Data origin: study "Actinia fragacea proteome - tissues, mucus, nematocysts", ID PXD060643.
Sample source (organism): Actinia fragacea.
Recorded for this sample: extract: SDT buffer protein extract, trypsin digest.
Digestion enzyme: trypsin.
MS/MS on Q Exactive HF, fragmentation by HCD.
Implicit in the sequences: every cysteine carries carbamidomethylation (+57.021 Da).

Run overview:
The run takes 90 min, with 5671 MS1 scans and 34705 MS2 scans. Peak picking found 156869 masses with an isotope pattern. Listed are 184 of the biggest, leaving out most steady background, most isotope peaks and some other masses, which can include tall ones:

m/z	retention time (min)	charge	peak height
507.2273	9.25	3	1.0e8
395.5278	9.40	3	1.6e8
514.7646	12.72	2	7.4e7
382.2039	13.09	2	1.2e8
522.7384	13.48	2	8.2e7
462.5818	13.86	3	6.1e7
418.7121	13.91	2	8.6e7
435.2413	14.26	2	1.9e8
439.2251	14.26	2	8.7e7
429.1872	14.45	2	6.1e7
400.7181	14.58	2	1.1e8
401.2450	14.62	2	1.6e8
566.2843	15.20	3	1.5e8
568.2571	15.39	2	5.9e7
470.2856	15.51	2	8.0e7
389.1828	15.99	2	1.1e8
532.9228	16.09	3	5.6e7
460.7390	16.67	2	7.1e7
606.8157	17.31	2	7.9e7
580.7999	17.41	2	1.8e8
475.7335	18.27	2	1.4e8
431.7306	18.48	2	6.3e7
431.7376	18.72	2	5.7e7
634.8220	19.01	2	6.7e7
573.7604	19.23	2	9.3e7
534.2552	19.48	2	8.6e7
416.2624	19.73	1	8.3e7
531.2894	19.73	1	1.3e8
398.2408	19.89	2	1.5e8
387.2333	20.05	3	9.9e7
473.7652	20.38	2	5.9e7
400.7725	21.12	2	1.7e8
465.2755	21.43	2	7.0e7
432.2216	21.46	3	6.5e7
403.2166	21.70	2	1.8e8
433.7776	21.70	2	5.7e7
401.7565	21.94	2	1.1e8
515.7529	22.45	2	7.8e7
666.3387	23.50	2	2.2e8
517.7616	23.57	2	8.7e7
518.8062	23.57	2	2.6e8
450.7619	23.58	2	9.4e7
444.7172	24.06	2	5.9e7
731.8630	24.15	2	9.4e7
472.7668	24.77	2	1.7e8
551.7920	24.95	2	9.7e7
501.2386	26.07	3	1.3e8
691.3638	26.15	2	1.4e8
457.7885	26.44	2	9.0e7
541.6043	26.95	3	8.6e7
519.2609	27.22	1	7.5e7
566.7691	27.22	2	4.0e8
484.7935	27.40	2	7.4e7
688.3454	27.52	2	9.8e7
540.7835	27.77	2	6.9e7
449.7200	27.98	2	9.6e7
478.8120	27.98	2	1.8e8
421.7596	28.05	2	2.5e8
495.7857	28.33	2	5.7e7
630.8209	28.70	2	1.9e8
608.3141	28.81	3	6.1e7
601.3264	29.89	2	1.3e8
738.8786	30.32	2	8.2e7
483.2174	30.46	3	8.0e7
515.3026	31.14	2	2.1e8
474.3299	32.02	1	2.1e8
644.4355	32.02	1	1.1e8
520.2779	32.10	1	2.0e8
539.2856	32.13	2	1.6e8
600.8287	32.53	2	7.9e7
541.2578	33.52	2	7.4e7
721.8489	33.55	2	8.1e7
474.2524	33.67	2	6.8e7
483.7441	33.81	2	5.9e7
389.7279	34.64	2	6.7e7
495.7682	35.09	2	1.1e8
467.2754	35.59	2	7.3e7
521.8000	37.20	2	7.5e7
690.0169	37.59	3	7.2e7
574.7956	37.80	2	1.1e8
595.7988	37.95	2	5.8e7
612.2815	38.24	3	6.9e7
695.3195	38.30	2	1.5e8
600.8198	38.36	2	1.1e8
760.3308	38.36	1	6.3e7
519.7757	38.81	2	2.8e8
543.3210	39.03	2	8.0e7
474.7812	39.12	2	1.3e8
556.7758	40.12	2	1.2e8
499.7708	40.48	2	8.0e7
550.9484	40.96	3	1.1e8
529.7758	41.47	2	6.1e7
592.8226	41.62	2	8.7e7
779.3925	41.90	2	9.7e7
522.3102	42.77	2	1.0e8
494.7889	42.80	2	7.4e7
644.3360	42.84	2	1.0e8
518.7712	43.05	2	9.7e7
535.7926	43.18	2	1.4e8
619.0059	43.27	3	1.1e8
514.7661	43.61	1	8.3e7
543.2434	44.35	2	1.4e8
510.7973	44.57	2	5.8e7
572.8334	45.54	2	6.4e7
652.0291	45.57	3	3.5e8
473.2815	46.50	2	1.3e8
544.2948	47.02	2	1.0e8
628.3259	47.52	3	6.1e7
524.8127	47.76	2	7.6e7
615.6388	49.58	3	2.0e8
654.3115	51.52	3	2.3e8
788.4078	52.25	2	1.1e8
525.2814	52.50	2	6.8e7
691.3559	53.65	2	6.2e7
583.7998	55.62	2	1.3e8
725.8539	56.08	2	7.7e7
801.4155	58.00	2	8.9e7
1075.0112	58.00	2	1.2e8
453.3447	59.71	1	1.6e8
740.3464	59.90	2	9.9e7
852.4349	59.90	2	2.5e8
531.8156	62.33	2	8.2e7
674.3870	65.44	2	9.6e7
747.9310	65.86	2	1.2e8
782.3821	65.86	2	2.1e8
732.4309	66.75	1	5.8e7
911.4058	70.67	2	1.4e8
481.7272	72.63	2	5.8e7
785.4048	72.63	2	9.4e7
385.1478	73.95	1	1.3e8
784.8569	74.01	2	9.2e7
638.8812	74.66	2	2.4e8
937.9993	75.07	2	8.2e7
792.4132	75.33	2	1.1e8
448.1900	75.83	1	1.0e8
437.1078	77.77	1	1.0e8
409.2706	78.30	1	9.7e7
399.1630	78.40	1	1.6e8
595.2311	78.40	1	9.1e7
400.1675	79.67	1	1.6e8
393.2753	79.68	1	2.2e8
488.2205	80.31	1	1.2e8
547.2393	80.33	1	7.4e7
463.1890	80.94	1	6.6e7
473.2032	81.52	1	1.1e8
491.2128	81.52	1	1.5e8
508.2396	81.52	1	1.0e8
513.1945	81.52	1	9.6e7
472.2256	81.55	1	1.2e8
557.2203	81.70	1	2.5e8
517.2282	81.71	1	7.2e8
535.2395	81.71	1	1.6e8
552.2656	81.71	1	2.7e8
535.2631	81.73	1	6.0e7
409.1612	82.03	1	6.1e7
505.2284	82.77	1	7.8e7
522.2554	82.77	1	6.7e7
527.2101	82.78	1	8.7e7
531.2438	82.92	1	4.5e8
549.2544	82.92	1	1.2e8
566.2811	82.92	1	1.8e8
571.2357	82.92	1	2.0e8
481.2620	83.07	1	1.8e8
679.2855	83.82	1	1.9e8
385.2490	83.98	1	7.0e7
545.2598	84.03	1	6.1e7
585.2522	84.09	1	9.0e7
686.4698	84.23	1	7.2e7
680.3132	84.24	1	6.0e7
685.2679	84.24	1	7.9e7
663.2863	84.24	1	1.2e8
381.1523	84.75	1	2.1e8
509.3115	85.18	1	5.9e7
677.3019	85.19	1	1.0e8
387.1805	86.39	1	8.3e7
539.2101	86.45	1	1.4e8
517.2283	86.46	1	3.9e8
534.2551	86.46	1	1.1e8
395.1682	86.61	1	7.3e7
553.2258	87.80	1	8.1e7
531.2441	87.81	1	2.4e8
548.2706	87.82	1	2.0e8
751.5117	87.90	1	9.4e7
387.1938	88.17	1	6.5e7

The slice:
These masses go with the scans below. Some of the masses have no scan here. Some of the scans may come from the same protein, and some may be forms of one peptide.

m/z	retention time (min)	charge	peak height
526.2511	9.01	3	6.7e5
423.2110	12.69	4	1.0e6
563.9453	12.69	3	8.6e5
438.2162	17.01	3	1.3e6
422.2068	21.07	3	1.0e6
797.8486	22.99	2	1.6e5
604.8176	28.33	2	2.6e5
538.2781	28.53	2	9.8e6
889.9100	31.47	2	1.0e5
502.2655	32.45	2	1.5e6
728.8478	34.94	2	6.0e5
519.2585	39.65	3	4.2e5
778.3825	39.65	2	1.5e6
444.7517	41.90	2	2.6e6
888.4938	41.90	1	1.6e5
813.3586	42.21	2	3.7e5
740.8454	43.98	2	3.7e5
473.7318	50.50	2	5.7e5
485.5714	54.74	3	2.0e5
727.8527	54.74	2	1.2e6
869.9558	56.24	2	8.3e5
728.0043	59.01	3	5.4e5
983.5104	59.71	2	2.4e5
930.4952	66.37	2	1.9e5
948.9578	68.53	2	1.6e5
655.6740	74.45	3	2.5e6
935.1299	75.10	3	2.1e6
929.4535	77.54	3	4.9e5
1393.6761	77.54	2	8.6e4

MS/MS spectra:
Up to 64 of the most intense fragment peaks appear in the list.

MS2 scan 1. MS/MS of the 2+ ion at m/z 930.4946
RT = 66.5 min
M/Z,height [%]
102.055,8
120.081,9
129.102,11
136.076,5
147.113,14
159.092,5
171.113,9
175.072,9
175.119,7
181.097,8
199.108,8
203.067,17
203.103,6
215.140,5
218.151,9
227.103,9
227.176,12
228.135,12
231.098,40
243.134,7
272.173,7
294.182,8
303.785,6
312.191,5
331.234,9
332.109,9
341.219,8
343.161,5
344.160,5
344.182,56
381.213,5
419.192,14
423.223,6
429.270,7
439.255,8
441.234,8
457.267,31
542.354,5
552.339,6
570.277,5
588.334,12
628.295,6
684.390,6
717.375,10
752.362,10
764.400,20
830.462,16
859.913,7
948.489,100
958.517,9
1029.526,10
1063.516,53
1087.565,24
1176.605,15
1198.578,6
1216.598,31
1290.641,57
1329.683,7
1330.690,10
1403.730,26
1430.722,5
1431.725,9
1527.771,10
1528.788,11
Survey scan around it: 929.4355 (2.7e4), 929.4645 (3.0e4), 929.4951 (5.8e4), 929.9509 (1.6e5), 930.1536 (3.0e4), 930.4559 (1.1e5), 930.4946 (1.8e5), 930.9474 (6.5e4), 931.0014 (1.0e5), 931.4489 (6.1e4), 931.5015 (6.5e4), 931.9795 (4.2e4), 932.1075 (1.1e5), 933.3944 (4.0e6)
Match: TEILINIDPVSNAAAYR, probability 0.99
Explained peaks:
- 102.055: imm E
- 136.076: imm Y
- 175.119: y1
- 203.103: a2
- 215.140: int EI-CO
- 227.176: int IL
- 228.135: int IN
- 231.098: b2
- 243.134: int EI
- 341.219: int LIN
- 343.161: int NID
- 344.182: b3
- 429.270: a4
- 439.255: b4-H2O
- 457.267: b4
- 552.339: b5-H2O
- 684.390: b6
- 752.362: y7
- 948.489: y9
- 1063.516: y10
- 1176.605: y11
- 1290.641: y12
- 1403.730: y13

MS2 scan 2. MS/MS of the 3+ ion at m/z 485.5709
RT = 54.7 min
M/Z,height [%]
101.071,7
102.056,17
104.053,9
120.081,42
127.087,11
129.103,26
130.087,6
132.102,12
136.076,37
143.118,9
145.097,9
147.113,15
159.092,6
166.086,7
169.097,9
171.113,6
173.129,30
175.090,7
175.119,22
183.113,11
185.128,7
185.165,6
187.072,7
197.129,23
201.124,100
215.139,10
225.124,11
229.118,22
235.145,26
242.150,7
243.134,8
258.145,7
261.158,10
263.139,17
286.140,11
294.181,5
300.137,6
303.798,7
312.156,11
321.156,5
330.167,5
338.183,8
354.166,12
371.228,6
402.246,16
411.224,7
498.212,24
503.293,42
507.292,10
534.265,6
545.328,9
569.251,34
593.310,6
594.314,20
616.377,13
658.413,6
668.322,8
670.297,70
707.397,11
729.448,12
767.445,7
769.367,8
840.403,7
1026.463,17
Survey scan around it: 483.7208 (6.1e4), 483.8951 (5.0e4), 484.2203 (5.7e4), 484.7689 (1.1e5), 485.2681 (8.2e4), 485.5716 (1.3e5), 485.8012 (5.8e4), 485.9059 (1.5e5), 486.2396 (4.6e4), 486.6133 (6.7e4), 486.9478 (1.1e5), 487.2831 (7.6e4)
Match: DLTVADAVTACYR, probability 0.99
Explained peaks:
- 136.076: imm Y
- 175.119: y1
- 201.124: a2
- 229.118: b2
- 286.140: int VAD
- 312.156: b3-H2O
- 321.156: y2-NH3
- 330.167: b3
- 338.183: y2
- 411.224: b4-H2O
- 498.212: y3
- 569.251: y4
- 668.322: b7-H2O
- 670.297: y5
- 769.367: y6
- 840.403: y7
- 1026.463: y9

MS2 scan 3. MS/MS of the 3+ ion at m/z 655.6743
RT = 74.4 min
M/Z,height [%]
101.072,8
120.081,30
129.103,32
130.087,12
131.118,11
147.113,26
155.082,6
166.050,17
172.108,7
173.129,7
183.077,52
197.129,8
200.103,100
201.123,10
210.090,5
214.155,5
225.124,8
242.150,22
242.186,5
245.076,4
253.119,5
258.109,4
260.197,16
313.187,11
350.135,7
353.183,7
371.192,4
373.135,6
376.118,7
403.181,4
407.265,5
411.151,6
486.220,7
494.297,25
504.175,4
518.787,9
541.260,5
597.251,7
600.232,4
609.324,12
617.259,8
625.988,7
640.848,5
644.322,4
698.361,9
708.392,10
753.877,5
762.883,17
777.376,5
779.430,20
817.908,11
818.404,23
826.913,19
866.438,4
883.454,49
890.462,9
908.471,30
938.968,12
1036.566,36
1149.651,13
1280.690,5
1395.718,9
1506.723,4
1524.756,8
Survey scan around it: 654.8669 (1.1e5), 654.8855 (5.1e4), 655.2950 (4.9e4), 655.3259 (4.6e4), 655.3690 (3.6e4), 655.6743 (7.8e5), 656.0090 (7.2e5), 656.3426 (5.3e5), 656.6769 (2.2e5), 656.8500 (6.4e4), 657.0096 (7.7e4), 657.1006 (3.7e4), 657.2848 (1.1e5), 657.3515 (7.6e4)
Match: AQLQEDMIKEAVDSFIK, probability 0.99
Explained peaks:
- 101.072: imm Q
- 120.081: imm F
- 129.103: y1-H2O
- 130.087: y1-NH3
- 147.113: y1
- 172.108: a2
- 183.077: b2-NH3
- 200.103: b2
- 214.155: int QL-CO
- 242.150: int QL
- 242.186: y2-H2O
- 245.076: int ED
- 258.109: int QE
- 260.197: y2
- 313.187: b3
- 350.135: int DSF
- 353.183: int LQE-H2O
- 371.192: int LQE
- 373.135: int QED
- 376.118: int EDM
- 407.265: y3
- 486.220: int LQED
- 494.297: y4
- 504.175: int QEDM
- 518.787: y9++
- 609.324: y5
- 640.848: y11++
- 698.361: y12++
- 708.392: y6
- 753.877: y13-H2O++
- 762.883: y13++
- 779.430: y7
- 817.908: y14-H2O++
- 818.404: y14-NH3++
- 826.913: y14++
- 883.454: y15++
- 890.462: y8-H2O
- 908.471: y8
- 938.968: y16-NH3++
- 1036.566: y9
- 1149.651: y10
- 1280.690: y11
- 1395.718: y12
- 1524.756: y13

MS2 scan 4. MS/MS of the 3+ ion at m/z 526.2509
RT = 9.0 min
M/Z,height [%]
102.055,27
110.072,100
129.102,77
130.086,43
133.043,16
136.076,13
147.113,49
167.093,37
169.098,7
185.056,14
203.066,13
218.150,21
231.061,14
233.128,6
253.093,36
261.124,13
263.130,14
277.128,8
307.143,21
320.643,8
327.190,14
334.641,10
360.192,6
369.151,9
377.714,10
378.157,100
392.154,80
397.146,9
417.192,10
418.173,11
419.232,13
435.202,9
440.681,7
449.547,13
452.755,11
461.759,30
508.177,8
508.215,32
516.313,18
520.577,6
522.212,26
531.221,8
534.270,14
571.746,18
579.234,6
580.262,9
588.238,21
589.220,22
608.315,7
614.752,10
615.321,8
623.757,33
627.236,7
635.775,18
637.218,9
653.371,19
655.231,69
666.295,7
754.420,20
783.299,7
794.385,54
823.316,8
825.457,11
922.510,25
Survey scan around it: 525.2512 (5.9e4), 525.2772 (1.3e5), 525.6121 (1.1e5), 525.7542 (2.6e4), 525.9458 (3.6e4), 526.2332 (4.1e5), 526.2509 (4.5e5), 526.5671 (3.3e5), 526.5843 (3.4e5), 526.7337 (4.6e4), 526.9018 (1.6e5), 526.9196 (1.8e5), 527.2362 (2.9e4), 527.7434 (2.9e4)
Match: HDGSEEPATHNALAK, probability 0.99
Explained peaks:
- 102.055: imm E
- 110.072: imm H
- 129.102: y1-H2O
- 130.086: y1-NH3
- 147.113: y1
- 169.098: int PA
- 218.150: y2
- 253.093: b2
- 327.190: y6++
- 369.151: a4
- 377.714: y7++
- 397.146: b4
- 452.755: y9-H2O++
- 461.759: y9++
- 508.177: b5-H2O
- 516.313: y5
- 520.577: p-NH3+++
- 522.212: b10-H2O++
- 531.221: b10++
- 579.234: b11-H2O++
- 588.238: b11++
- 614.752: b12-H2O++
- 623.757: b12++
- 627.236: a6
- 637.218: b6-H2O
- 653.371: y6
- 655.231: b6
- 754.420: y7
- 823.316: b8
- 825.457: y8
- 922.510: y9

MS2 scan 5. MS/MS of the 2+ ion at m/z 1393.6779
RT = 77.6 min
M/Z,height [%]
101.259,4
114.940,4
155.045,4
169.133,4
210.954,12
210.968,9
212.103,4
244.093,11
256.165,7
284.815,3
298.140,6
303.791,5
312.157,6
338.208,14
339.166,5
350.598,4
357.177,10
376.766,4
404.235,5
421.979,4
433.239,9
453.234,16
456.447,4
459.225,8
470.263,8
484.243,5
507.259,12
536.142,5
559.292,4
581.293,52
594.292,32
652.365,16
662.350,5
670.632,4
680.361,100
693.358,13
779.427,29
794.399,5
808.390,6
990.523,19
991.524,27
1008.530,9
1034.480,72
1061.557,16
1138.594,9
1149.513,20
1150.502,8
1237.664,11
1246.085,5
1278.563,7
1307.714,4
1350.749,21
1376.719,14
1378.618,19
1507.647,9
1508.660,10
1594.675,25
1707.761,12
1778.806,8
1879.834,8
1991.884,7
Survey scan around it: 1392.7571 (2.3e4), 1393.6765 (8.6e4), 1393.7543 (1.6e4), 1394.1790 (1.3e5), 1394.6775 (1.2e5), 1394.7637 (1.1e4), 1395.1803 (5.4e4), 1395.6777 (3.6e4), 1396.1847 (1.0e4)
Match: (-17.03)-QLIDQVVQTALSETQDPEDVSCTVK, probability 0.99
Explained peaks:
- 244.093: int DQ
- 338.208: b3
- 357.177: int IDQ
- 453.234: b4
- 470.263: int LIDQ
- 507.259: y4
- 581.293: b5
- 594.292: y5
- 652.365: a6
- 662.350: b6-H2O
- 680.361: b6
- 693.358: y6
- 779.427: b7
- 808.390: y7
- 990.523: b9-H2O
- 991.524: b9-NH3
- 1008.530: b9
- 1034.480: y9
- 1061.557: b10-H2O
- 1149.513: y10
- 1378.618: y12
- 1507.647: y13
- 1508.660: y13 isotope
- 1594.675: y14
- 1707.761: y15
- 1778.806: y16
- 1879.834: y17

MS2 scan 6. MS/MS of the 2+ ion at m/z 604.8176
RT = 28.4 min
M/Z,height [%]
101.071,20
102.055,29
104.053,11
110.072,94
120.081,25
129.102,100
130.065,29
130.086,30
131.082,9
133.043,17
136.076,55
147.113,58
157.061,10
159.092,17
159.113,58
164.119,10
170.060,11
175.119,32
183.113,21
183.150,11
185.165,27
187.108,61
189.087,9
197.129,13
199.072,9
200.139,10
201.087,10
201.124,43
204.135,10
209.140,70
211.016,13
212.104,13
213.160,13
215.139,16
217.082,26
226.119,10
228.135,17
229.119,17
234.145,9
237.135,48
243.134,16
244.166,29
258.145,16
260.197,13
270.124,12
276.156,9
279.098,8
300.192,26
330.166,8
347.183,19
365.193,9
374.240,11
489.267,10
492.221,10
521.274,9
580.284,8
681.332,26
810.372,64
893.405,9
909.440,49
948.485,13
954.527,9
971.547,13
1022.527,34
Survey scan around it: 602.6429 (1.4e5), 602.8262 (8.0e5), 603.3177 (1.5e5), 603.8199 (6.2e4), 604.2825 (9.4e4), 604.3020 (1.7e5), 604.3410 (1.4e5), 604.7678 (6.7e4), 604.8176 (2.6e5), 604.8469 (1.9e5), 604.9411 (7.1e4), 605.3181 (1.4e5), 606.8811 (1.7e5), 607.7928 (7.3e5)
Match: SVLVETNQYR, probability 0.99
Explained peaks:
- 101.071: imm Q
- 102.055: imm E
- 136.076: imm Y
- 159.113: a2
- 175.119: y1
- 187.108: b2
- 300.192: b3
- 330.166: int VET
- 580.284: y4
- 681.332: y5
- 810.372: y6
- 909.440: y7
- 1022.527: y8

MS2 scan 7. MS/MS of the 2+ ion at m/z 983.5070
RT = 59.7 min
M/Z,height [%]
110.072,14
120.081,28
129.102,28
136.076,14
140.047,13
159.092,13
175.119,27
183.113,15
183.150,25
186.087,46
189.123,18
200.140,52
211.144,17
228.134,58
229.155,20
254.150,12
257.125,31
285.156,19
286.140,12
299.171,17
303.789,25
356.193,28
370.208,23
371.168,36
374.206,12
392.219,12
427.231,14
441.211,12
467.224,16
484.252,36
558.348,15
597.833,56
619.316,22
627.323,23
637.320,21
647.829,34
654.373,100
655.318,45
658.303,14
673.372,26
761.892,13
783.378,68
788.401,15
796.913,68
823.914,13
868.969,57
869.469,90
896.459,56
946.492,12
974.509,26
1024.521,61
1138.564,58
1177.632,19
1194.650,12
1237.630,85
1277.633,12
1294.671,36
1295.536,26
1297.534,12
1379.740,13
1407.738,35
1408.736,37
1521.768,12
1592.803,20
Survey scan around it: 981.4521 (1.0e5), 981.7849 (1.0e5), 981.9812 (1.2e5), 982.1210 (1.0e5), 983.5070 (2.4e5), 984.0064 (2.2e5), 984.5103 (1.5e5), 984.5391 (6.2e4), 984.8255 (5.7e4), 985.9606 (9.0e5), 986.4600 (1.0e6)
Match: FQEHLQLQNVGINAANIG, probability 0.99
Explained peaks:
- 110.072: imm H
- 120.081: imm F
- 186.087: int NA
- 189.123: y2
- 200.140: int IN-CO
- 228.134: int IN
- 257.125: int NAA
- 285.156: y3-H2O
- 286.140: y3-NH3
- 299.171: int INA
- 356.193: y4-H2O
- 370.208: int QLQ
- 371.168: int NAAN
- 374.206: y4
- 484.252: int QLQN
- 619.316: b10++
- 627.323: a5
- 647.829: b11++
- 655.318: b5
- 783.378: b6
- 788.401: b14-NH3++
- 796.913: b14++
- 823.914: b15-NH3++
- 896.459: b7
- 974.509: p-H2O++
- 1024.521: b8
- 1138.564: b9
- 1237.630: b10
- 1277.633: b11-NH3
- 1379.740: a12
- 1407.738: b12
- 1408.736: b12 isotope
- 1521.768: b13
- 1592.803: b14

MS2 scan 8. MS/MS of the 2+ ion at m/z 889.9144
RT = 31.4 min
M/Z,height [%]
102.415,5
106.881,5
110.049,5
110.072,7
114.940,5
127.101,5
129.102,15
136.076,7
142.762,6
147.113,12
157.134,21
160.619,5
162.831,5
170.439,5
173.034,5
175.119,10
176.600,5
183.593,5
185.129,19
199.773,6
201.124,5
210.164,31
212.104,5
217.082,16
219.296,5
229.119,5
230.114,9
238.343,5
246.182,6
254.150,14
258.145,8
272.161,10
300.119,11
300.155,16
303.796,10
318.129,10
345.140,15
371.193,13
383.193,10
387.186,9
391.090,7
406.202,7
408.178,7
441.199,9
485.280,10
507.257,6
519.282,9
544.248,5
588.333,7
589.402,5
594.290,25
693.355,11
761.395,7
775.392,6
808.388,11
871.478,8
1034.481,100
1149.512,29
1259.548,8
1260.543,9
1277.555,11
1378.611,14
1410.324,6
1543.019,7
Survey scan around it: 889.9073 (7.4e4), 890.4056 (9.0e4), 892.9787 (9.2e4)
Against scan 5, this peptide measures about 1007.53 Da lighter. Shared peaks include scan 5's y4, y5, y6, y7, y9, y10 and y12.
Match: ALSETQDPEDVSCTVK, probability 0.99
Explained peaks:
- 129.102: y1-H2O
- 147.113: y1
- 157.134: a2
- 185.129: b2
- 201.124: int LS
- 212.104: int TQ-H2O
- 217.082: int SE
- 230.114: int TQ
- 246.182: y2
- 254.150: b3-H2O
- 272.161: b3
- 300.119: int SET-H2O
- 318.129: int SET
- 345.140: int TQD
- 383.193: b4-H2O
- 441.199: int PEDV
- 507.257: y4
- 594.290: y5
- 693.355: y6
- 808.388: y7
- 1034.481: y9
- 1149.512: y10
- 1259.548: y11-H2O
- 1260.543: y11-NH3
- 1277.555: y11
- 1378.611: y12

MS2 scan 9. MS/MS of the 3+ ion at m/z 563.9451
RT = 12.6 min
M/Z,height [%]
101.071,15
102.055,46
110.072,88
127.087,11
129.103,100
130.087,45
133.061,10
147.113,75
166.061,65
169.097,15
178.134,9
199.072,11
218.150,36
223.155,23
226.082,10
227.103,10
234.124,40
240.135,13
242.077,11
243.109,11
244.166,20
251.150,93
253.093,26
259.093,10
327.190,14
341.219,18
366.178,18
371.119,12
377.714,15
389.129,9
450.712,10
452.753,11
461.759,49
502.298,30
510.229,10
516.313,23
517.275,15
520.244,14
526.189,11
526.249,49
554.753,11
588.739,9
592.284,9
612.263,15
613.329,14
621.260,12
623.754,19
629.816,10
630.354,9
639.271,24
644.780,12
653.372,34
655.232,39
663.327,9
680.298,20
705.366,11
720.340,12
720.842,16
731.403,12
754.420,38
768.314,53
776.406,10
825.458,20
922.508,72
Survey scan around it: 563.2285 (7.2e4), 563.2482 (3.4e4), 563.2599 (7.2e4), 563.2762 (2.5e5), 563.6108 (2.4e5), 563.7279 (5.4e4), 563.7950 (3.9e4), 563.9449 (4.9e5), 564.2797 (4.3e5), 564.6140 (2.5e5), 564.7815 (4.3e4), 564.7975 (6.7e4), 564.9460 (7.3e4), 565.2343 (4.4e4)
Compared with scan 4, this peptide measures about 113.08 Da heavier. Recurring here: scan 4's y5, y6, y6++, y7, y7++, y8, y9 and y9++. Moved by the same mass, divided by the ion's charge: that scan's b2 to 366.178 (b3 here), b4 to 510.229 (b5 here), b6 to 768.314 (b7 here), b11++ to 644.780 (b12++ here), b12++ to 680.298 (b13++ here).
Match: IHDGSEEPATHNALAK, probability 0.99
Explained peaks:
- 102.055: imm E
- 110.072: imm H
- 129.103: y1-H2O
- 130.087: y1-NH3
- 147.113: y1
- 169.097: int PA
- 218.150: y2
- 223.155: a2
- 227.103: int EP
- 251.150: b2
- 253.093: int HD
- 259.093: int EE
- 327.190: y6++
- 366.178: b3
- 377.714: y7++
- 389.129: int DGSE
- 452.753: y9-H2O++
- 461.759: y9++
- 510.229: b5
- 516.313: y5
- 517.275: y10-H2O++
- 526.249: y15+++
- 592.284: int PATHNA
- 621.260: b6-H2O
- 639.271: b6
- 644.780: b12++
- 653.372: y6
- 680.298: b13++
- 720.340: y14++
- 720.842: y14++ isotope
- 754.420: y7
- 768.314: b7
- 825.458: y8
- 922.508: y9

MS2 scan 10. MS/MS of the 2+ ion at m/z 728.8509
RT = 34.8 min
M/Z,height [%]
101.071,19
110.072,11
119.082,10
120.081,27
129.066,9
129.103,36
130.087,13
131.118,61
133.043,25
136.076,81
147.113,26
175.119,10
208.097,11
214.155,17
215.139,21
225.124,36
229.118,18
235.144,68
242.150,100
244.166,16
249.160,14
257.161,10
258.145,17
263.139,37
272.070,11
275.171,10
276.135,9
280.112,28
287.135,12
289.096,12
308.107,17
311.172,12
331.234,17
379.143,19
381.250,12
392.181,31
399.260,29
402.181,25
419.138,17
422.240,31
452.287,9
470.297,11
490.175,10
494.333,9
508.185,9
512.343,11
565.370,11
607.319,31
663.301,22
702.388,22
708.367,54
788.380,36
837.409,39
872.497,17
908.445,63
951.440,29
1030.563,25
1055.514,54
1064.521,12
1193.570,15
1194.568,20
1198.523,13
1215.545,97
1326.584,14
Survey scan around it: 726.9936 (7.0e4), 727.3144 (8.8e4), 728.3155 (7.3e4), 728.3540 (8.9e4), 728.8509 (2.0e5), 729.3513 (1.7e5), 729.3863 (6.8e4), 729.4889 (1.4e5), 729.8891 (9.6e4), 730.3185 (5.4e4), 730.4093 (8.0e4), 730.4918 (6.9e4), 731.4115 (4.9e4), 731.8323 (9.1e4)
Match: IQCFAETGQFQK, probability 0.99
Explained peaks:
- 101.071: imm Q
- 120.081: imm F
- 129.103: y1-H2O
- 130.087: y1-NH3
- 133.043: imm C(cam)
- 147.113: y1
- 214.155: a2
- 225.124: b2-NH3
- 242.150: b2
- 257.161: y2-H2O
- 258.145: y2-NH3
- 275.171: y2
- 276.135: int QF
- 280.112: int CF-CO
- 287.135: int TGQ
- 289.096: int QC
- 308.107: int CF
- 379.143: int CFA
- 402.181: b3
- 422.240: y3
- 508.185: int CFAE
- 607.319: y5
- 663.301: y11-H2O++
- 708.367: y6
- 837.409: y7
- 908.445: y8
- 1055.514: y9
- 1198.523: y10-NH3
- 1215.545: y10
- 1326.584: y11-NH3

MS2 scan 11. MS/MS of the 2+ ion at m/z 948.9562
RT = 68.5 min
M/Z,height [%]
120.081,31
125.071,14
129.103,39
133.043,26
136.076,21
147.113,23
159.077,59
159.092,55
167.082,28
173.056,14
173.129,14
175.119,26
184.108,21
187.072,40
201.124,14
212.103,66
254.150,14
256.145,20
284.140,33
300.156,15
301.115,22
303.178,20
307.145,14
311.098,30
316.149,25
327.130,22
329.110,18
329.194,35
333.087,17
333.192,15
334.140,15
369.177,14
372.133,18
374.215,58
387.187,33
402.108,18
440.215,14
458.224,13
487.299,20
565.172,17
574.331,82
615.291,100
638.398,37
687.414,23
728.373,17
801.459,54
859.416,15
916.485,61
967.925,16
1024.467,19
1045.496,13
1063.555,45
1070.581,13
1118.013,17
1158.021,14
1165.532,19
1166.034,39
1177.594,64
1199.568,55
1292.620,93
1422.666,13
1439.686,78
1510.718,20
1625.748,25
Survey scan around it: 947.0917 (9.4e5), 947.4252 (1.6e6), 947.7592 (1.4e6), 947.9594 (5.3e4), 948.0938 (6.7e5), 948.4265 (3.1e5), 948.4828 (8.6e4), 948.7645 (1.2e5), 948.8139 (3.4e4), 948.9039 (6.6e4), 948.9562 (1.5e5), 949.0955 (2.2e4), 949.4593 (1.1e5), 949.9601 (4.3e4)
Match: ASIDAFDNFDNISLAQR, probability 0.99
Explained peaks:
- 120.081: imm F
- 159.077: b2
- 173.129: int SI-CO
- 175.119: y1
- 187.072: int DA
- 201.124: int SI
- 254.150: b3-H2O
- 300.156: int IDA
- 303.178: y2
- 316.149: int SID
- 334.140: int DAF
- 369.177: b4-H2O
- 374.215: y3
- 387.187: b4
- 440.215: b5-H2O
- 458.224: b5
- 487.299: y4
- 574.331: y5
- 687.414: y6
- 801.459: y7
- 916.485: y8
- 1063.555: y9
- 1177.594: y10
- 1292.620: y11
- 1422.666: y12-NH3
- 1439.686: y12
- 1510.718: y13
- 1625.748: y14

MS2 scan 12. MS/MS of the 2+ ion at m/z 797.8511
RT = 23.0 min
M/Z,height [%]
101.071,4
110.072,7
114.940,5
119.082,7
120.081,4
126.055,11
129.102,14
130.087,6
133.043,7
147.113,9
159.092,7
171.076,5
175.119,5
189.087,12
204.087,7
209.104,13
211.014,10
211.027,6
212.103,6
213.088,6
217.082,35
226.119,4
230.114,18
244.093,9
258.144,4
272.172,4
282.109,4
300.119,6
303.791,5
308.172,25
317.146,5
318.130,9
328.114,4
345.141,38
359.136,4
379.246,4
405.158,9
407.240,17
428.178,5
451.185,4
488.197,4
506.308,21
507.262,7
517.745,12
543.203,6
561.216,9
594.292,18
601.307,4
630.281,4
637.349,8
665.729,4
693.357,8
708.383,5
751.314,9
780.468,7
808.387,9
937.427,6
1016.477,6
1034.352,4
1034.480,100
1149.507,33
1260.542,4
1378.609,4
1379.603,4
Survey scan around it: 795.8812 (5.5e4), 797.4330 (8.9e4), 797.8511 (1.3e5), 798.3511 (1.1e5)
Against scan 8, this peptide measures about 184.13 Da lighter. Shared peaks include scan 8's y1, y4, y5, y6, y7, y9, y10 and y12.
Match: SETQDPEDVSCTVK, probability 0.99
Explained peaks:
- 101.071: imm Q
- 129.102: y1-H2O
- 130.087: y1-NH3
- 133.043: imm C(cam)
- 147.113: y1
- 189.087: a2
- 212.103: int TQ-H2O
- 213.088: int DP
- 217.082: b2
- 230.114: int TQ
- 244.093: int QD
- 300.119: b3-H2O
- 318.130: b3
- 345.141: int TQD
- 428.178: b4-H2O
- 507.262: y4
- 517.745: y9++
- 543.203: b5-H2O
- 561.216: b5
- 594.292: y5
- 630.281: y11-H2O++
- 693.357: y6
- 808.387: y7
- 937.427: y8
- 1016.477: y9-H2O
- 1034.480: y9
- 1149.507: y10
- 1260.542: y11-NH3
- 1378.609: y12
- 1379.603: y12 isotope

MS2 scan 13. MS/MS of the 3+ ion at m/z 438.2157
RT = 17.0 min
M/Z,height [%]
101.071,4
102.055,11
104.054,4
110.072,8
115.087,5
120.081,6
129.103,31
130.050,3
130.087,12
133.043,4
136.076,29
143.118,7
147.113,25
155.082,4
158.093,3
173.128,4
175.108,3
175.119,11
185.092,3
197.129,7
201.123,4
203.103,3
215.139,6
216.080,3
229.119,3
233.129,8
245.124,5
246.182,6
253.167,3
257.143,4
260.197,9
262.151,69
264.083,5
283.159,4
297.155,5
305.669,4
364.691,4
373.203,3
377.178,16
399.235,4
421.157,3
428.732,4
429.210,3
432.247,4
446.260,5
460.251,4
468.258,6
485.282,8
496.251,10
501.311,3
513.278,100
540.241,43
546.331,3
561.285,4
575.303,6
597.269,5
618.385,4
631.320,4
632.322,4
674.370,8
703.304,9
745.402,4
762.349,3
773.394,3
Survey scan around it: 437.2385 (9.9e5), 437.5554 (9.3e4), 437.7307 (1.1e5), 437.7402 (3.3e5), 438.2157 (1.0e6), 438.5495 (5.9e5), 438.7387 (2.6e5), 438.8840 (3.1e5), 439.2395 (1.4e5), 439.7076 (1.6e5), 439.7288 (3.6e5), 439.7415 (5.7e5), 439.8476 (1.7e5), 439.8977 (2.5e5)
Match: LRENPYYDSR, probability 0.99
Explained peaks:
- 102.055: imm E
- 136.076: imm Y
- 158.093: y1-NH3
- 175.119: y1
- 245.124: y2-NH3
- 253.167: b2-NH3
- 257.143: b4++
- 262.151: y2
- 297.155: b5-NH3++
- 305.669: b5++
- 377.178: y3
- 399.235: b3
- 485.282: a4
- 496.251: b4-NH3
- 513.278: b4
- 540.241: y4
- 703.304: y5
- 745.402: a6
- 773.394: b6

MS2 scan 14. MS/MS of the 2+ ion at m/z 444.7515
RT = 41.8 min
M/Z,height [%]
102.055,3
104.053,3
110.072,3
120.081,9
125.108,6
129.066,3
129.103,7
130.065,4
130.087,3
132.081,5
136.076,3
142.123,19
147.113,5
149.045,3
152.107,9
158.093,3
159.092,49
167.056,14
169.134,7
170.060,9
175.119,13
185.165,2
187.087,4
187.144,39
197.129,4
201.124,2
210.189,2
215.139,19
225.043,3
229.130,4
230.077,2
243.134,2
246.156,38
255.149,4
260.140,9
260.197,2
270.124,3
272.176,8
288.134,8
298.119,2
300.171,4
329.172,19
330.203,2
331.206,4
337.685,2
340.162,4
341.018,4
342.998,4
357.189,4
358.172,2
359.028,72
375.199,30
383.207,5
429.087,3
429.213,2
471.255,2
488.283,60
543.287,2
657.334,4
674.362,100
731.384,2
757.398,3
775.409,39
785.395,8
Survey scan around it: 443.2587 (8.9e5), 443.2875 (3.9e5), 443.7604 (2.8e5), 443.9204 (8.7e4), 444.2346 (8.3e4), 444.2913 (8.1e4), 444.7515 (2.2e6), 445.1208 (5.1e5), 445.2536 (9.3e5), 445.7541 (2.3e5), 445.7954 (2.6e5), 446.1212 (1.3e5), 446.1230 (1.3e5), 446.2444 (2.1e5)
Match: LTWLEAR, probability 0.99
Explained peaks:
- 102.055: imm E
- 158.093: y1-NH3
- 159.092: imm W
- 175.119: y1
- 187.144: a2
- 197.129: b2-H2O
- 215.139: b2
- 229.130: y2-NH3
- 243.134: int LE
- 246.156: y2
- 260.140: int TW-CO
- 270.124: int TW-H2O
- 272.176: int WL-CO
- 288.134: int TW
- 300.171: int WL
- 329.172: y5-NH3++
- 337.685: y5++
- 357.189: y3-H2O
- 358.172: y3-NH3
- 375.199: y3
- 383.207: b3-H2O
- 429.213: int WLE
- 471.255: y4-NH3
- 488.283: y4
- 657.334: y5-NH3
- 674.362: y5
- 757.398: y6-H2O
- 775.409: y6

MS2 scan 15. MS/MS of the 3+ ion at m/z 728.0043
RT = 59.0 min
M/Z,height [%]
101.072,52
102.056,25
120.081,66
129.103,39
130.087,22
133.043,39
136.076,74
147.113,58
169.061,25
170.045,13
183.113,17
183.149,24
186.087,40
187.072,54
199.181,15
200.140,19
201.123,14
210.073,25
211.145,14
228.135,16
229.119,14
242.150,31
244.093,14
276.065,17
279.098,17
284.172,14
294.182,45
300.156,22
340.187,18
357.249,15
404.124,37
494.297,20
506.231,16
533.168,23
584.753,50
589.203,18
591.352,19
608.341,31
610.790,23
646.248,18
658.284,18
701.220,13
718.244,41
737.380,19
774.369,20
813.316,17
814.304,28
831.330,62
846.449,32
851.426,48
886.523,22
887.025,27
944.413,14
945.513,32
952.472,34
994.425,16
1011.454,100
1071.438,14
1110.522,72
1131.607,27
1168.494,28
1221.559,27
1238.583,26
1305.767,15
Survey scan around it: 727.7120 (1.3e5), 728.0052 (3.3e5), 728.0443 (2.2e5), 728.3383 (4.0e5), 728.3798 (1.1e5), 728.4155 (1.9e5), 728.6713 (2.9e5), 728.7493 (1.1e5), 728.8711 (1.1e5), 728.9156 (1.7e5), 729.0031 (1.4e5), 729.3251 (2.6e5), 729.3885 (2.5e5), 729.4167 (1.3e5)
Match: GQCDQELIQVCNENSLFK, probability 0.99
Explained peaks:
- 101.072: imm Q
- 102.056: imm E
- 120.081: imm F
- 129.103: y1-H2O
- 130.087: y1-NH3
- 133.043: imm C(cam)
- 147.113: y1
- 169.061: b2-NH3
- 183.113: int SL-H2O
- 186.087: b2
- 200.140: int QV-CO
- 201.123: int SL
- 228.135: int QV
- 242.150: int IQ
- 244.093: int DQ
- 276.065: int CD
- 294.182: y2
- 404.124: int QCD
- 494.297: y4
- 506.231: y8++
- 533.168: int CDQE
- 589.203: b5
- 608.341: y5
- 610.790: y10-H2O++
- 701.220: b6-NH3
- 718.244: b6
- 737.380: y6
- 813.316: b7-H2O
- 814.304: b7-NH3
- 831.330: b7
- 851.426: y7
- 944.413: b8
- 994.425: y8-NH3
- 1011.454: y8
- 1110.522: y9
- 1221.559: y10-NH3
- 1238.583: y10

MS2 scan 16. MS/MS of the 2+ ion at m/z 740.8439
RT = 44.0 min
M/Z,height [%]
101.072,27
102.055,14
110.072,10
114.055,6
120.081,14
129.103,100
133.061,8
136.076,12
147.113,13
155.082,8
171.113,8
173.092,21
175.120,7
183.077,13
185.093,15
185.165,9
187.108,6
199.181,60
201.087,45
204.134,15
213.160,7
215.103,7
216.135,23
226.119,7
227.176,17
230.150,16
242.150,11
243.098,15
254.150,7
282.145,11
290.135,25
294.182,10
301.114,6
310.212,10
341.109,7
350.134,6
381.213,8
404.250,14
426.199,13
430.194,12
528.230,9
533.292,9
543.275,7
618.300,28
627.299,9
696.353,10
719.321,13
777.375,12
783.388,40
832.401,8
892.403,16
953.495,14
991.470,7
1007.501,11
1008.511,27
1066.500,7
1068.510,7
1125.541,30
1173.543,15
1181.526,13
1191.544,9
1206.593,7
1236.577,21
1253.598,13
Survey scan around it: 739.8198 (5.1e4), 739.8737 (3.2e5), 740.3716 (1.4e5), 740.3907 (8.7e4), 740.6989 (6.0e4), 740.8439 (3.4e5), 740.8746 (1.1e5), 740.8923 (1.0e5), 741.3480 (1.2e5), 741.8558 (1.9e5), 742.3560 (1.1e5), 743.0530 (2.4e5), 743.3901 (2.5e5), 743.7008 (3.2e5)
Match: EAVDSFIKADDPSS, probability 0.90
Explained peaks:
- 102.055: a1
- 120.081: imm F
- 173.092: a2
- 183.077: b2-H2O
- 201.087: b2
- 282.145: b3-H2O
- 290.135: y3
- 350.134: int DSF
- 430.194: int KADD
- 719.321: y7
- 832.401: y8
- 1066.500: y10
- 1173.543: b11-H2O
- 1181.526: y11
- 1191.544: b11

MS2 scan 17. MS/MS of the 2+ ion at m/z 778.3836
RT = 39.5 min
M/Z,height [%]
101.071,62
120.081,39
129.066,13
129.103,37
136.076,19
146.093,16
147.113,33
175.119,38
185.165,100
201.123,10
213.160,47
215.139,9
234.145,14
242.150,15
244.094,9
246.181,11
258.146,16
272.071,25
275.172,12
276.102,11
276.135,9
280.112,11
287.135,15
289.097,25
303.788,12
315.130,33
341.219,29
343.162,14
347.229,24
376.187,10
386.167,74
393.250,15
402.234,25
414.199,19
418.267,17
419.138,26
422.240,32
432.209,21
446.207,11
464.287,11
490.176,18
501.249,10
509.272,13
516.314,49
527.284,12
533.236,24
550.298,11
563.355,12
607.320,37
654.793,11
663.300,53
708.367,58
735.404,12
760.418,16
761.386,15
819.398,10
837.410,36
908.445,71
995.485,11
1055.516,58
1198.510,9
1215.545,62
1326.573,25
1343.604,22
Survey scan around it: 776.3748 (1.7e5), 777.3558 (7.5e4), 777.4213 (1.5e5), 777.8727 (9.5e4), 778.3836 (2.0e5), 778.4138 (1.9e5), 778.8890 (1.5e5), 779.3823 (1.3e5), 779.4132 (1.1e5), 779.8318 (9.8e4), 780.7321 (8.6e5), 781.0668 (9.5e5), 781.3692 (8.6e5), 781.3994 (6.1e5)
Against scan 10, this peptide measures about 99.07 Da heavier. Recurring here: that scan's y2, y3, y5, y6, y7, y8, y9 and y10. Moved by the same mass: that scan's b2 to 341.219 (b3 here), b3 to 501.249 (b4 here).
Match: VIQCFAETGQFQK, probability 0.99
Explained peaks:
- 101.071: imm Q
- 120.081: imm F
- 129.103: y1-H2O
- 147.113: y1
- 185.165: a2
- 213.160: b2
- 242.150: int IQ
- 258.146: y2-NH3
- 275.172: y2
- 276.135: int QF
- 287.135: int TGQ
- 289.097: int QC
- 341.219: b3
- 422.240: y3
- 501.249: b4
- 550.298: y4
- 607.320: y5
- 663.300: y11-H2O++
- 708.367: y6
- 819.398: y7-H2O
- 837.410: y7
- 908.445: y8
- 1055.516: y9
- 1198.510: y10-NH3
- 1215.545: y10
- 1326.573: y11-NH3
- 1343.604: y11

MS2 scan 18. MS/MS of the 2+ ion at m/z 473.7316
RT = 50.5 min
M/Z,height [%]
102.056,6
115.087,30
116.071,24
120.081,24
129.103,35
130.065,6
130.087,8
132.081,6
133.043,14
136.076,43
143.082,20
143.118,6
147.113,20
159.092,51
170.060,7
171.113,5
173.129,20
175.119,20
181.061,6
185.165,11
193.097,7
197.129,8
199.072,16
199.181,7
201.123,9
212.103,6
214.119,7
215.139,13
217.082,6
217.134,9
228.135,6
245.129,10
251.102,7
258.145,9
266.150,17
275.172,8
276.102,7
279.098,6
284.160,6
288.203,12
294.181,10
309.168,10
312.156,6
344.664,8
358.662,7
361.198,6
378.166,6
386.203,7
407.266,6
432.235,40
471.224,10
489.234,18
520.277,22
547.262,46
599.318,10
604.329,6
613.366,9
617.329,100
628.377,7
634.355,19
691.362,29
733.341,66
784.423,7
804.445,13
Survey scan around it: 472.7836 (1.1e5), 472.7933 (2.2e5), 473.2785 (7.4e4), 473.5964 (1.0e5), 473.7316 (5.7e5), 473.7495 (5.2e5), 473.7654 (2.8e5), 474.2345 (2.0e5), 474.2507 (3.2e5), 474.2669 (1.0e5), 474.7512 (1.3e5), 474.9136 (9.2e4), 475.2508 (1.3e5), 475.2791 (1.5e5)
Match: GGVWDAWR, probability 0.95
Explained peaks:
- 159.092: imm W
- 175.119: y1
- 214.119: b3
- 358.662: y5-NH3++
- 361.198: y2
- 432.235: y3
- 547.262: y4
- 733.341: y5

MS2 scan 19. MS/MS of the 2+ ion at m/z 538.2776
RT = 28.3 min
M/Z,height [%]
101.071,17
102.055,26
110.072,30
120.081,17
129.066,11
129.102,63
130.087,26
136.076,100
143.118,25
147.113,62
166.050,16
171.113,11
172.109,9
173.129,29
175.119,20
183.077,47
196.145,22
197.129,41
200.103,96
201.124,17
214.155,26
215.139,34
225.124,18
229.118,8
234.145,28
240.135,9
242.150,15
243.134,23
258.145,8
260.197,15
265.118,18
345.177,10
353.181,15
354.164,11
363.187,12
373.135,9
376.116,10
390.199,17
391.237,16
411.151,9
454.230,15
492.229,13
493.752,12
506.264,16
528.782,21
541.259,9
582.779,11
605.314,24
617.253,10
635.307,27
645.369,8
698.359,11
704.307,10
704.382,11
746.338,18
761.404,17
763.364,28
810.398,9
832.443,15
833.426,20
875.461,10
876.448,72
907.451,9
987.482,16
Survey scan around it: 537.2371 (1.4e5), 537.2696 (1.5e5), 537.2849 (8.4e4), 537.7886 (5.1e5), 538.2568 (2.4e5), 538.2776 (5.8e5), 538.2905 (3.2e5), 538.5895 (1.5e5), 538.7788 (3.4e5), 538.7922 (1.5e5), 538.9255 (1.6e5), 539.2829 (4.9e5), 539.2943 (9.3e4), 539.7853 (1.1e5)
Compared with scan 3, the neutral mass is about 889.46 Da lighter. Shared peaks include that scan's b2, y1 and y2. Shifted by that mass: scan 3's y11 to 391.237 (y3 here), y12 to 506.264 (y4 here), y13 to 635.307 (y5 here).
Match: AQLQEDMIK, probability 0.99
Explained peaks:
- 101.071: imm Q
- 102.055: imm E
- 129.102: y1-H2O
- 130.087: y1-NH3
- 147.113: y1
- 172.109: a2
- 183.077: b2-NH3
- 200.103: b2
- 260.197: y2
- 373.135: int QED
- 376.116: int EDM
- 391.237: y3
- 493.752: y8-H2O++
- 506.264: y4
- 635.307: y5
- 746.338: y6-NH3
- 763.364: y6
- 876.448: y7
- 987.482: y8-NH3
Probable co-eluting peptide: QIEVLEESK, charge 2, m/z 537.79; its peaks: y2 234.145, b2 242.150, y3 363.187, y4 492.229, y5 605.314, y6 704.382, y7 833.426

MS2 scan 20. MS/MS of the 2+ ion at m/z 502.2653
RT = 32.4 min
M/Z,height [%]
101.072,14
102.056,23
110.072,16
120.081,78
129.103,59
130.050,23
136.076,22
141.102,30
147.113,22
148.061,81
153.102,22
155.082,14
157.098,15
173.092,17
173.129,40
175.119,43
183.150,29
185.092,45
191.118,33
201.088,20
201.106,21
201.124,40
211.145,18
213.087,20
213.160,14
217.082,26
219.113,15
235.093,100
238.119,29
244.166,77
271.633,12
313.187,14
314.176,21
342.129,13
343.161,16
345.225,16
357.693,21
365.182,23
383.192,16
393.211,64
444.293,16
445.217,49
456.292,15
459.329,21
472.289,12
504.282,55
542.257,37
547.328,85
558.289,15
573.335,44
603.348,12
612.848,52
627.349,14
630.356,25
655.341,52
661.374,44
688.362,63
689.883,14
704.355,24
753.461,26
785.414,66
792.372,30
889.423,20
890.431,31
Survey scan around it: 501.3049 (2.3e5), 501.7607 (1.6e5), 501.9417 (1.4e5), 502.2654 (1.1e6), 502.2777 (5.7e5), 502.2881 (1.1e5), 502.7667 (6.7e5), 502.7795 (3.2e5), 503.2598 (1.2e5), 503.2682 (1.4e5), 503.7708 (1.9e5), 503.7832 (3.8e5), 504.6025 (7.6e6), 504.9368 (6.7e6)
Match: FAPDEVVAR, probability 0.99
Explained peaks:
- 102.056: imm E
- 120.081: imm F
- 175.119: y1
- 191.118: a2
- 219.113: b2
- 342.129: int PDE
- 345.225: y3
- 393.211: y7++
- 444.293: y4
- 573.335: y5
- 688.362: y6
- 785.414: y7

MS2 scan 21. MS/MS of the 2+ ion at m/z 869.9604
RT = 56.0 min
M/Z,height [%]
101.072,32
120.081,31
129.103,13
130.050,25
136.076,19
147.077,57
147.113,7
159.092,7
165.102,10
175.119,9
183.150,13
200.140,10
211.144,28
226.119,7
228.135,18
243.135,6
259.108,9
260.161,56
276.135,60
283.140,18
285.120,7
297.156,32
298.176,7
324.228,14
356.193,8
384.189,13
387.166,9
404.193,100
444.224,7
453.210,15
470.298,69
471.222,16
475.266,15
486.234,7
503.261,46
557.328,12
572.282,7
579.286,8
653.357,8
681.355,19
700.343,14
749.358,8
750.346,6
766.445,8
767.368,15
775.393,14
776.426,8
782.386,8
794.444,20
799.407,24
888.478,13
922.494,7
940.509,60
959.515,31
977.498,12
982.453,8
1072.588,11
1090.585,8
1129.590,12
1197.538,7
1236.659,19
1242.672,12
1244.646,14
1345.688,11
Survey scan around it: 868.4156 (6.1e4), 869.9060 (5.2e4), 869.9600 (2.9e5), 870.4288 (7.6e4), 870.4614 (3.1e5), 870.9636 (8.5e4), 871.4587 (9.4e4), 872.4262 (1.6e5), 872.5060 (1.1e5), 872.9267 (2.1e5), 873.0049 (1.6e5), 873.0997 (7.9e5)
Match: FQQVPAQPGQTSPLLQ, probability 0.99
Explained peaks:
- 101.072: imm Q
- 120.081: imm F
- 130.050: y1-NH3
- 147.077: y1
- 183.150: int PL-CO
- 200.140: int QV-CO
- 211.144: int PL
- 226.119: int QP
- 228.135: int QV
- 243.135: y2-NH3
- 259.108: b2-NH3
- 260.161: y2
- 276.135: b2
- 283.140: int QPG
- 297.156: int PAQ
- 298.176: int SPL
- 324.228: int PLL
- 356.193: int QQV
- 384.189: int PGQT
- 387.166: b3-NH3
- 404.193: b3
- 470.298: y4
- 471.222: int PGQTS
- 475.266: a4
- 486.234: b4-NH3
- 503.261: b4
- 557.328: y5
- 579.286: int PAQPGQ
- 782.386: b7-NH3
- 799.407: b7
- 922.494: y9-H2O
- 940.509: y9
- 1236.659: y12

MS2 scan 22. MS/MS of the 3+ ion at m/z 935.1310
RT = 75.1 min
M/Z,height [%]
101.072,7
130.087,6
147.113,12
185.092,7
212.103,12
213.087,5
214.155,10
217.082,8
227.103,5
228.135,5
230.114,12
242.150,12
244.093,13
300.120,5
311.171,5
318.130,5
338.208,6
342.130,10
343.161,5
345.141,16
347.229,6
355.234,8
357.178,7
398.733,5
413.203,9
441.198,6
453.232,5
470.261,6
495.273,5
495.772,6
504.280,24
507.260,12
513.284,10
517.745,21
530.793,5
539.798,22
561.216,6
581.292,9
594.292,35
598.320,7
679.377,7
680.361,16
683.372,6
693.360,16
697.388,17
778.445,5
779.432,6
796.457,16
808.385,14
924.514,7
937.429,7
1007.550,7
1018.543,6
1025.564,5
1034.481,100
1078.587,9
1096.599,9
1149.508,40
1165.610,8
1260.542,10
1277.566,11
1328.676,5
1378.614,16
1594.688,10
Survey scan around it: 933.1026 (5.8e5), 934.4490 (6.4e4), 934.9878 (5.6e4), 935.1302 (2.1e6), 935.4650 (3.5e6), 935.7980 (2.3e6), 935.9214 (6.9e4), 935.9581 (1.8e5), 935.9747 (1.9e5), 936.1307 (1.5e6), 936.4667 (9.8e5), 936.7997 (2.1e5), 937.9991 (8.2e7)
Relative to scan 5, the neutral mass is about 17.03 Da heavier. The peaks in common include that scan's y4, y5, y6, y7, y9, y10, y12 and y14. Moved by the same mass: scan 5's b3 to 355.234, b4 to 470.261, b5 to 598.320, b6 to 697.388, b7 to 796.457.
Match: QLIDQVVQTALSETQDPEDVSCTVK, probability 0.99
Explained peaks:
- 101.072: a1
- 130.087: y1-NH3
- 147.113: y1
- 185.092: int DP-CO
- 212.103: int QT-H2O
- 213.087: int DP
- 214.155: a2
- 217.082: int SE
- 227.103: int PE
- 228.135: int QV
- 230.114: int QT
- 242.150: b2
- 244.093: int DQ
- 300.120: int SET-H2O
- 318.130: int SET
- 338.208: b3-NH3
- 342.130: int DPE
- 343.161: int DQV
- 345.141: int TQD
- 347.229: y3
- 355.234: b3
- 357.178: int IDQ
- 441.198: int PEDV
- 453.232: b4-NH3
- 470.261: b4
- 507.260: y4
- 517.745: y9++
- 581.292: b5-NH3
- 594.292: y5
- 598.320: b5
- 679.377: b6-H2O
- 680.361: b6-NH3
- 693.360: y6
- 697.388: b6
- 778.445: b7-H2O
- 779.432: b7-NH3
- 796.457: b7
- 808.385: y7
- 924.514: b8
- 937.429: y8
- 1007.550: b9-H2O
- 1025.564: b9
- 1034.481: y9
- 1078.587: b10-H2O
- 1096.599: b10
- 1149.508: y10
- 1260.542: y11-NH3
- 1277.566: y11
- 1378.614: y12
- 1594.688: y14

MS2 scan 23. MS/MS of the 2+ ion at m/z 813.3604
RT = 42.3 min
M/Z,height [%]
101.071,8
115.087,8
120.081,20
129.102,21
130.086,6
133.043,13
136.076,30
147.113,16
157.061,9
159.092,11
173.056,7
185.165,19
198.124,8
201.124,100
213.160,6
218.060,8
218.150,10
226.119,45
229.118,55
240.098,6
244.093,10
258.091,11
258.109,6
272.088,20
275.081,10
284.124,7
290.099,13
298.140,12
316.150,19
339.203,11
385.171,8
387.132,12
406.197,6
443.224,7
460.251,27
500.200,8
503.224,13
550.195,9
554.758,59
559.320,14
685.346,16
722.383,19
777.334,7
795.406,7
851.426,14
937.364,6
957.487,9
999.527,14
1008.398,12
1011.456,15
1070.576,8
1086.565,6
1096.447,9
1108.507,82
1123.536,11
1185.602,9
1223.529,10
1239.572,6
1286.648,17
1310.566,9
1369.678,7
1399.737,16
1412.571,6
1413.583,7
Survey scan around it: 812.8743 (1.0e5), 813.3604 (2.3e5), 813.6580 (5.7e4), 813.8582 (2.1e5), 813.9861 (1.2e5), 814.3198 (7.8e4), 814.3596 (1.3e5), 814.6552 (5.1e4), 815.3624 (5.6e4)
Match: DLSSDPCEYVNQAK, probability 0.99
Explained peaks:
- 101.071: imm Q
- 129.102: y1-H2O
- 130.086: y1-NH3
- 133.043: imm C(cam)
- 136.076: imm Y
- 147.113: y1
- 201.124: a2
- 218.150: y2
- 229.118: b2
- 258.091: int PC
- 272.088: int SSD-H2O
- 290.099: int SSD
- 298.140: b3-H2O
- 316.150: b3
- 385.171: b4-H2O
- 387.132: int PCE
- 443.224: y4-NH3
- 460.251: y4
- 500.200: b5-H2O
- 550.195: int PCEY
- 554.758: y9++
- 559.320: y5
- 722.383: y6
- 851.426: y7
- 1011.456: y8
- 1108.507: y9
- 1223.529: y10
- 1310.566: y11

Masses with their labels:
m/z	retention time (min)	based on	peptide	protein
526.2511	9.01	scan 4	HDGSEEPATHNALAK	Clathrin heavy chain (A0A6P8IR16)
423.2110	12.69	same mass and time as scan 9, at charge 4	IHDGSEEPATHNALAK	Clathrin heavy chain (A0A6P8IR16)
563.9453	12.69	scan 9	IHDGSEEPATHNALAK	Clathrin heavy chain (A0A6P8IR16)
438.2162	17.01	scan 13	LRENPYYDSR	Clathrin heavy chain (A0A6P8IR16)
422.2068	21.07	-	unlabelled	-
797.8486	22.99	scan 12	SETQDPEDVSCTVK	Clathrin heavy chain (A0A6P8IR16)
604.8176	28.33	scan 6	SVLVETNQYR	Clathrin heavy chain (A0A6P8IR16)
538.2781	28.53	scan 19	AQLQEDMIK	Clathrin heavy chain (A0A6P8IR16)
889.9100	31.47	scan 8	ALSETQDPEDVSCTVK	Clathrin heavy chain (A0A6P8IR16)
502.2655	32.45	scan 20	FAPDEVVAR	60S ribosomal protein L18a (A0A6P8IIP3)
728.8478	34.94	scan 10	IQCFAETGQFQK	Clathrin heavy chain (A0A6P8IR16)
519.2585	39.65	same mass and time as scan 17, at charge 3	VIQCFAETGQFQK	Clathrin heavy chain (A0A6P8IR16)
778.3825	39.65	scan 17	VIQCFAETGQFQK	Clathrin heavy chain (A0A6P8IR16)
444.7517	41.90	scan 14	LTWLEAR	Clathrin heavy chain (A0A6P8IR16)
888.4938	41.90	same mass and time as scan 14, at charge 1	LTWLEAR	Clathrin heavy chain (A0A6P8IR16)
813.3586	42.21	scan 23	DLSSDPCEYVNQAK	Arylsulfatase I-like (A0A6P8H1M5)
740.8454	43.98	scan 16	EAVDSFIKADDPSS	Clathrin heavy chain (A0A6P8IR16)
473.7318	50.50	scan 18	GGVWDAWR	Arylsulfatase I-like (A0A6P8H1M5)
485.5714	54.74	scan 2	DLTVADAVTACYR	60S ribosomal protein L18a (A0A6P8IIP3)
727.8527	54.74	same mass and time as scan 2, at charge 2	DLTVADAVTACYR	60S ribosomal protein L18a (A0A6P8IIP3)
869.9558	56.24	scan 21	FQQVPAQPGQTSPLLQ	Clathrin heavy chain (A0A6P8IR16)
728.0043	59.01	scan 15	GQCDQELIQVCNENSLFK	Clathrin heavy chain (A0A6P8IR16)
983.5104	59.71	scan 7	FQEHLQLQNVGINAANIG	Clathrin heavy chain (A0A6P8IR16)
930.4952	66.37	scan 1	TEILINIDPVSNAAAYR	Arylsulfatase I-like (A0A6P8H1M5)
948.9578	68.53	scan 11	ASIDAFDNFDNISLAQR	Clathrin heavy chain (A0A6P8IR16)
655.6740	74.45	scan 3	AQLQEDMIKEAVDSFIK	Clathrin heavy chain (A0A6P8IR16)
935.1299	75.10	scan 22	QLIDQVVQTALSETQDPEDVSCTVK	Clathrin heavy chain (A0A6P8IR16)
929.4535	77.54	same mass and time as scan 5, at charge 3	(-17.03)-QLIDQVVQTALSETQDPEDVSCTVK	Clathrin heavy chain (A0A6P8IR16)
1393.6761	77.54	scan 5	(-17.03)-QLIDQVVQTALSETQDPEDVSCTVK	Clathrin heavy chain (A0A6P8IR16)

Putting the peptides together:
- Scans 1, 18 and 23: 3 peptides of Arylsulfatase I-like (LOC116287081, A0A6P8H1M5, Actinia tenebrosa). These scans cover residues 382-398, 460-473 and 511-518 of its 518 residues.
- Scans 2 and 20: 2 peptides of 60S ribosomal protein L18a (LOC116301669, A0A6P8IIP3, Actinia tenebrosa). These scans cover residues 33-41 and 99-111 of its 176 residues.
- Scans 3, 4, 5, 6, 7, 8, 9, 10, 11, 12, 13, 14, 15, 16, 17, 19, 21 and 22: 17 peptides of Clathrin heavy chain (LOC116303332, A0A6P8IR16, Actinia tenebrosa). These scans cover residues 9-26, 401-416, 488-500, 860-882, 895-904, 925-942, 959-968, 970-994, 1115-1137 and 1483-1499 of its 1675 residues.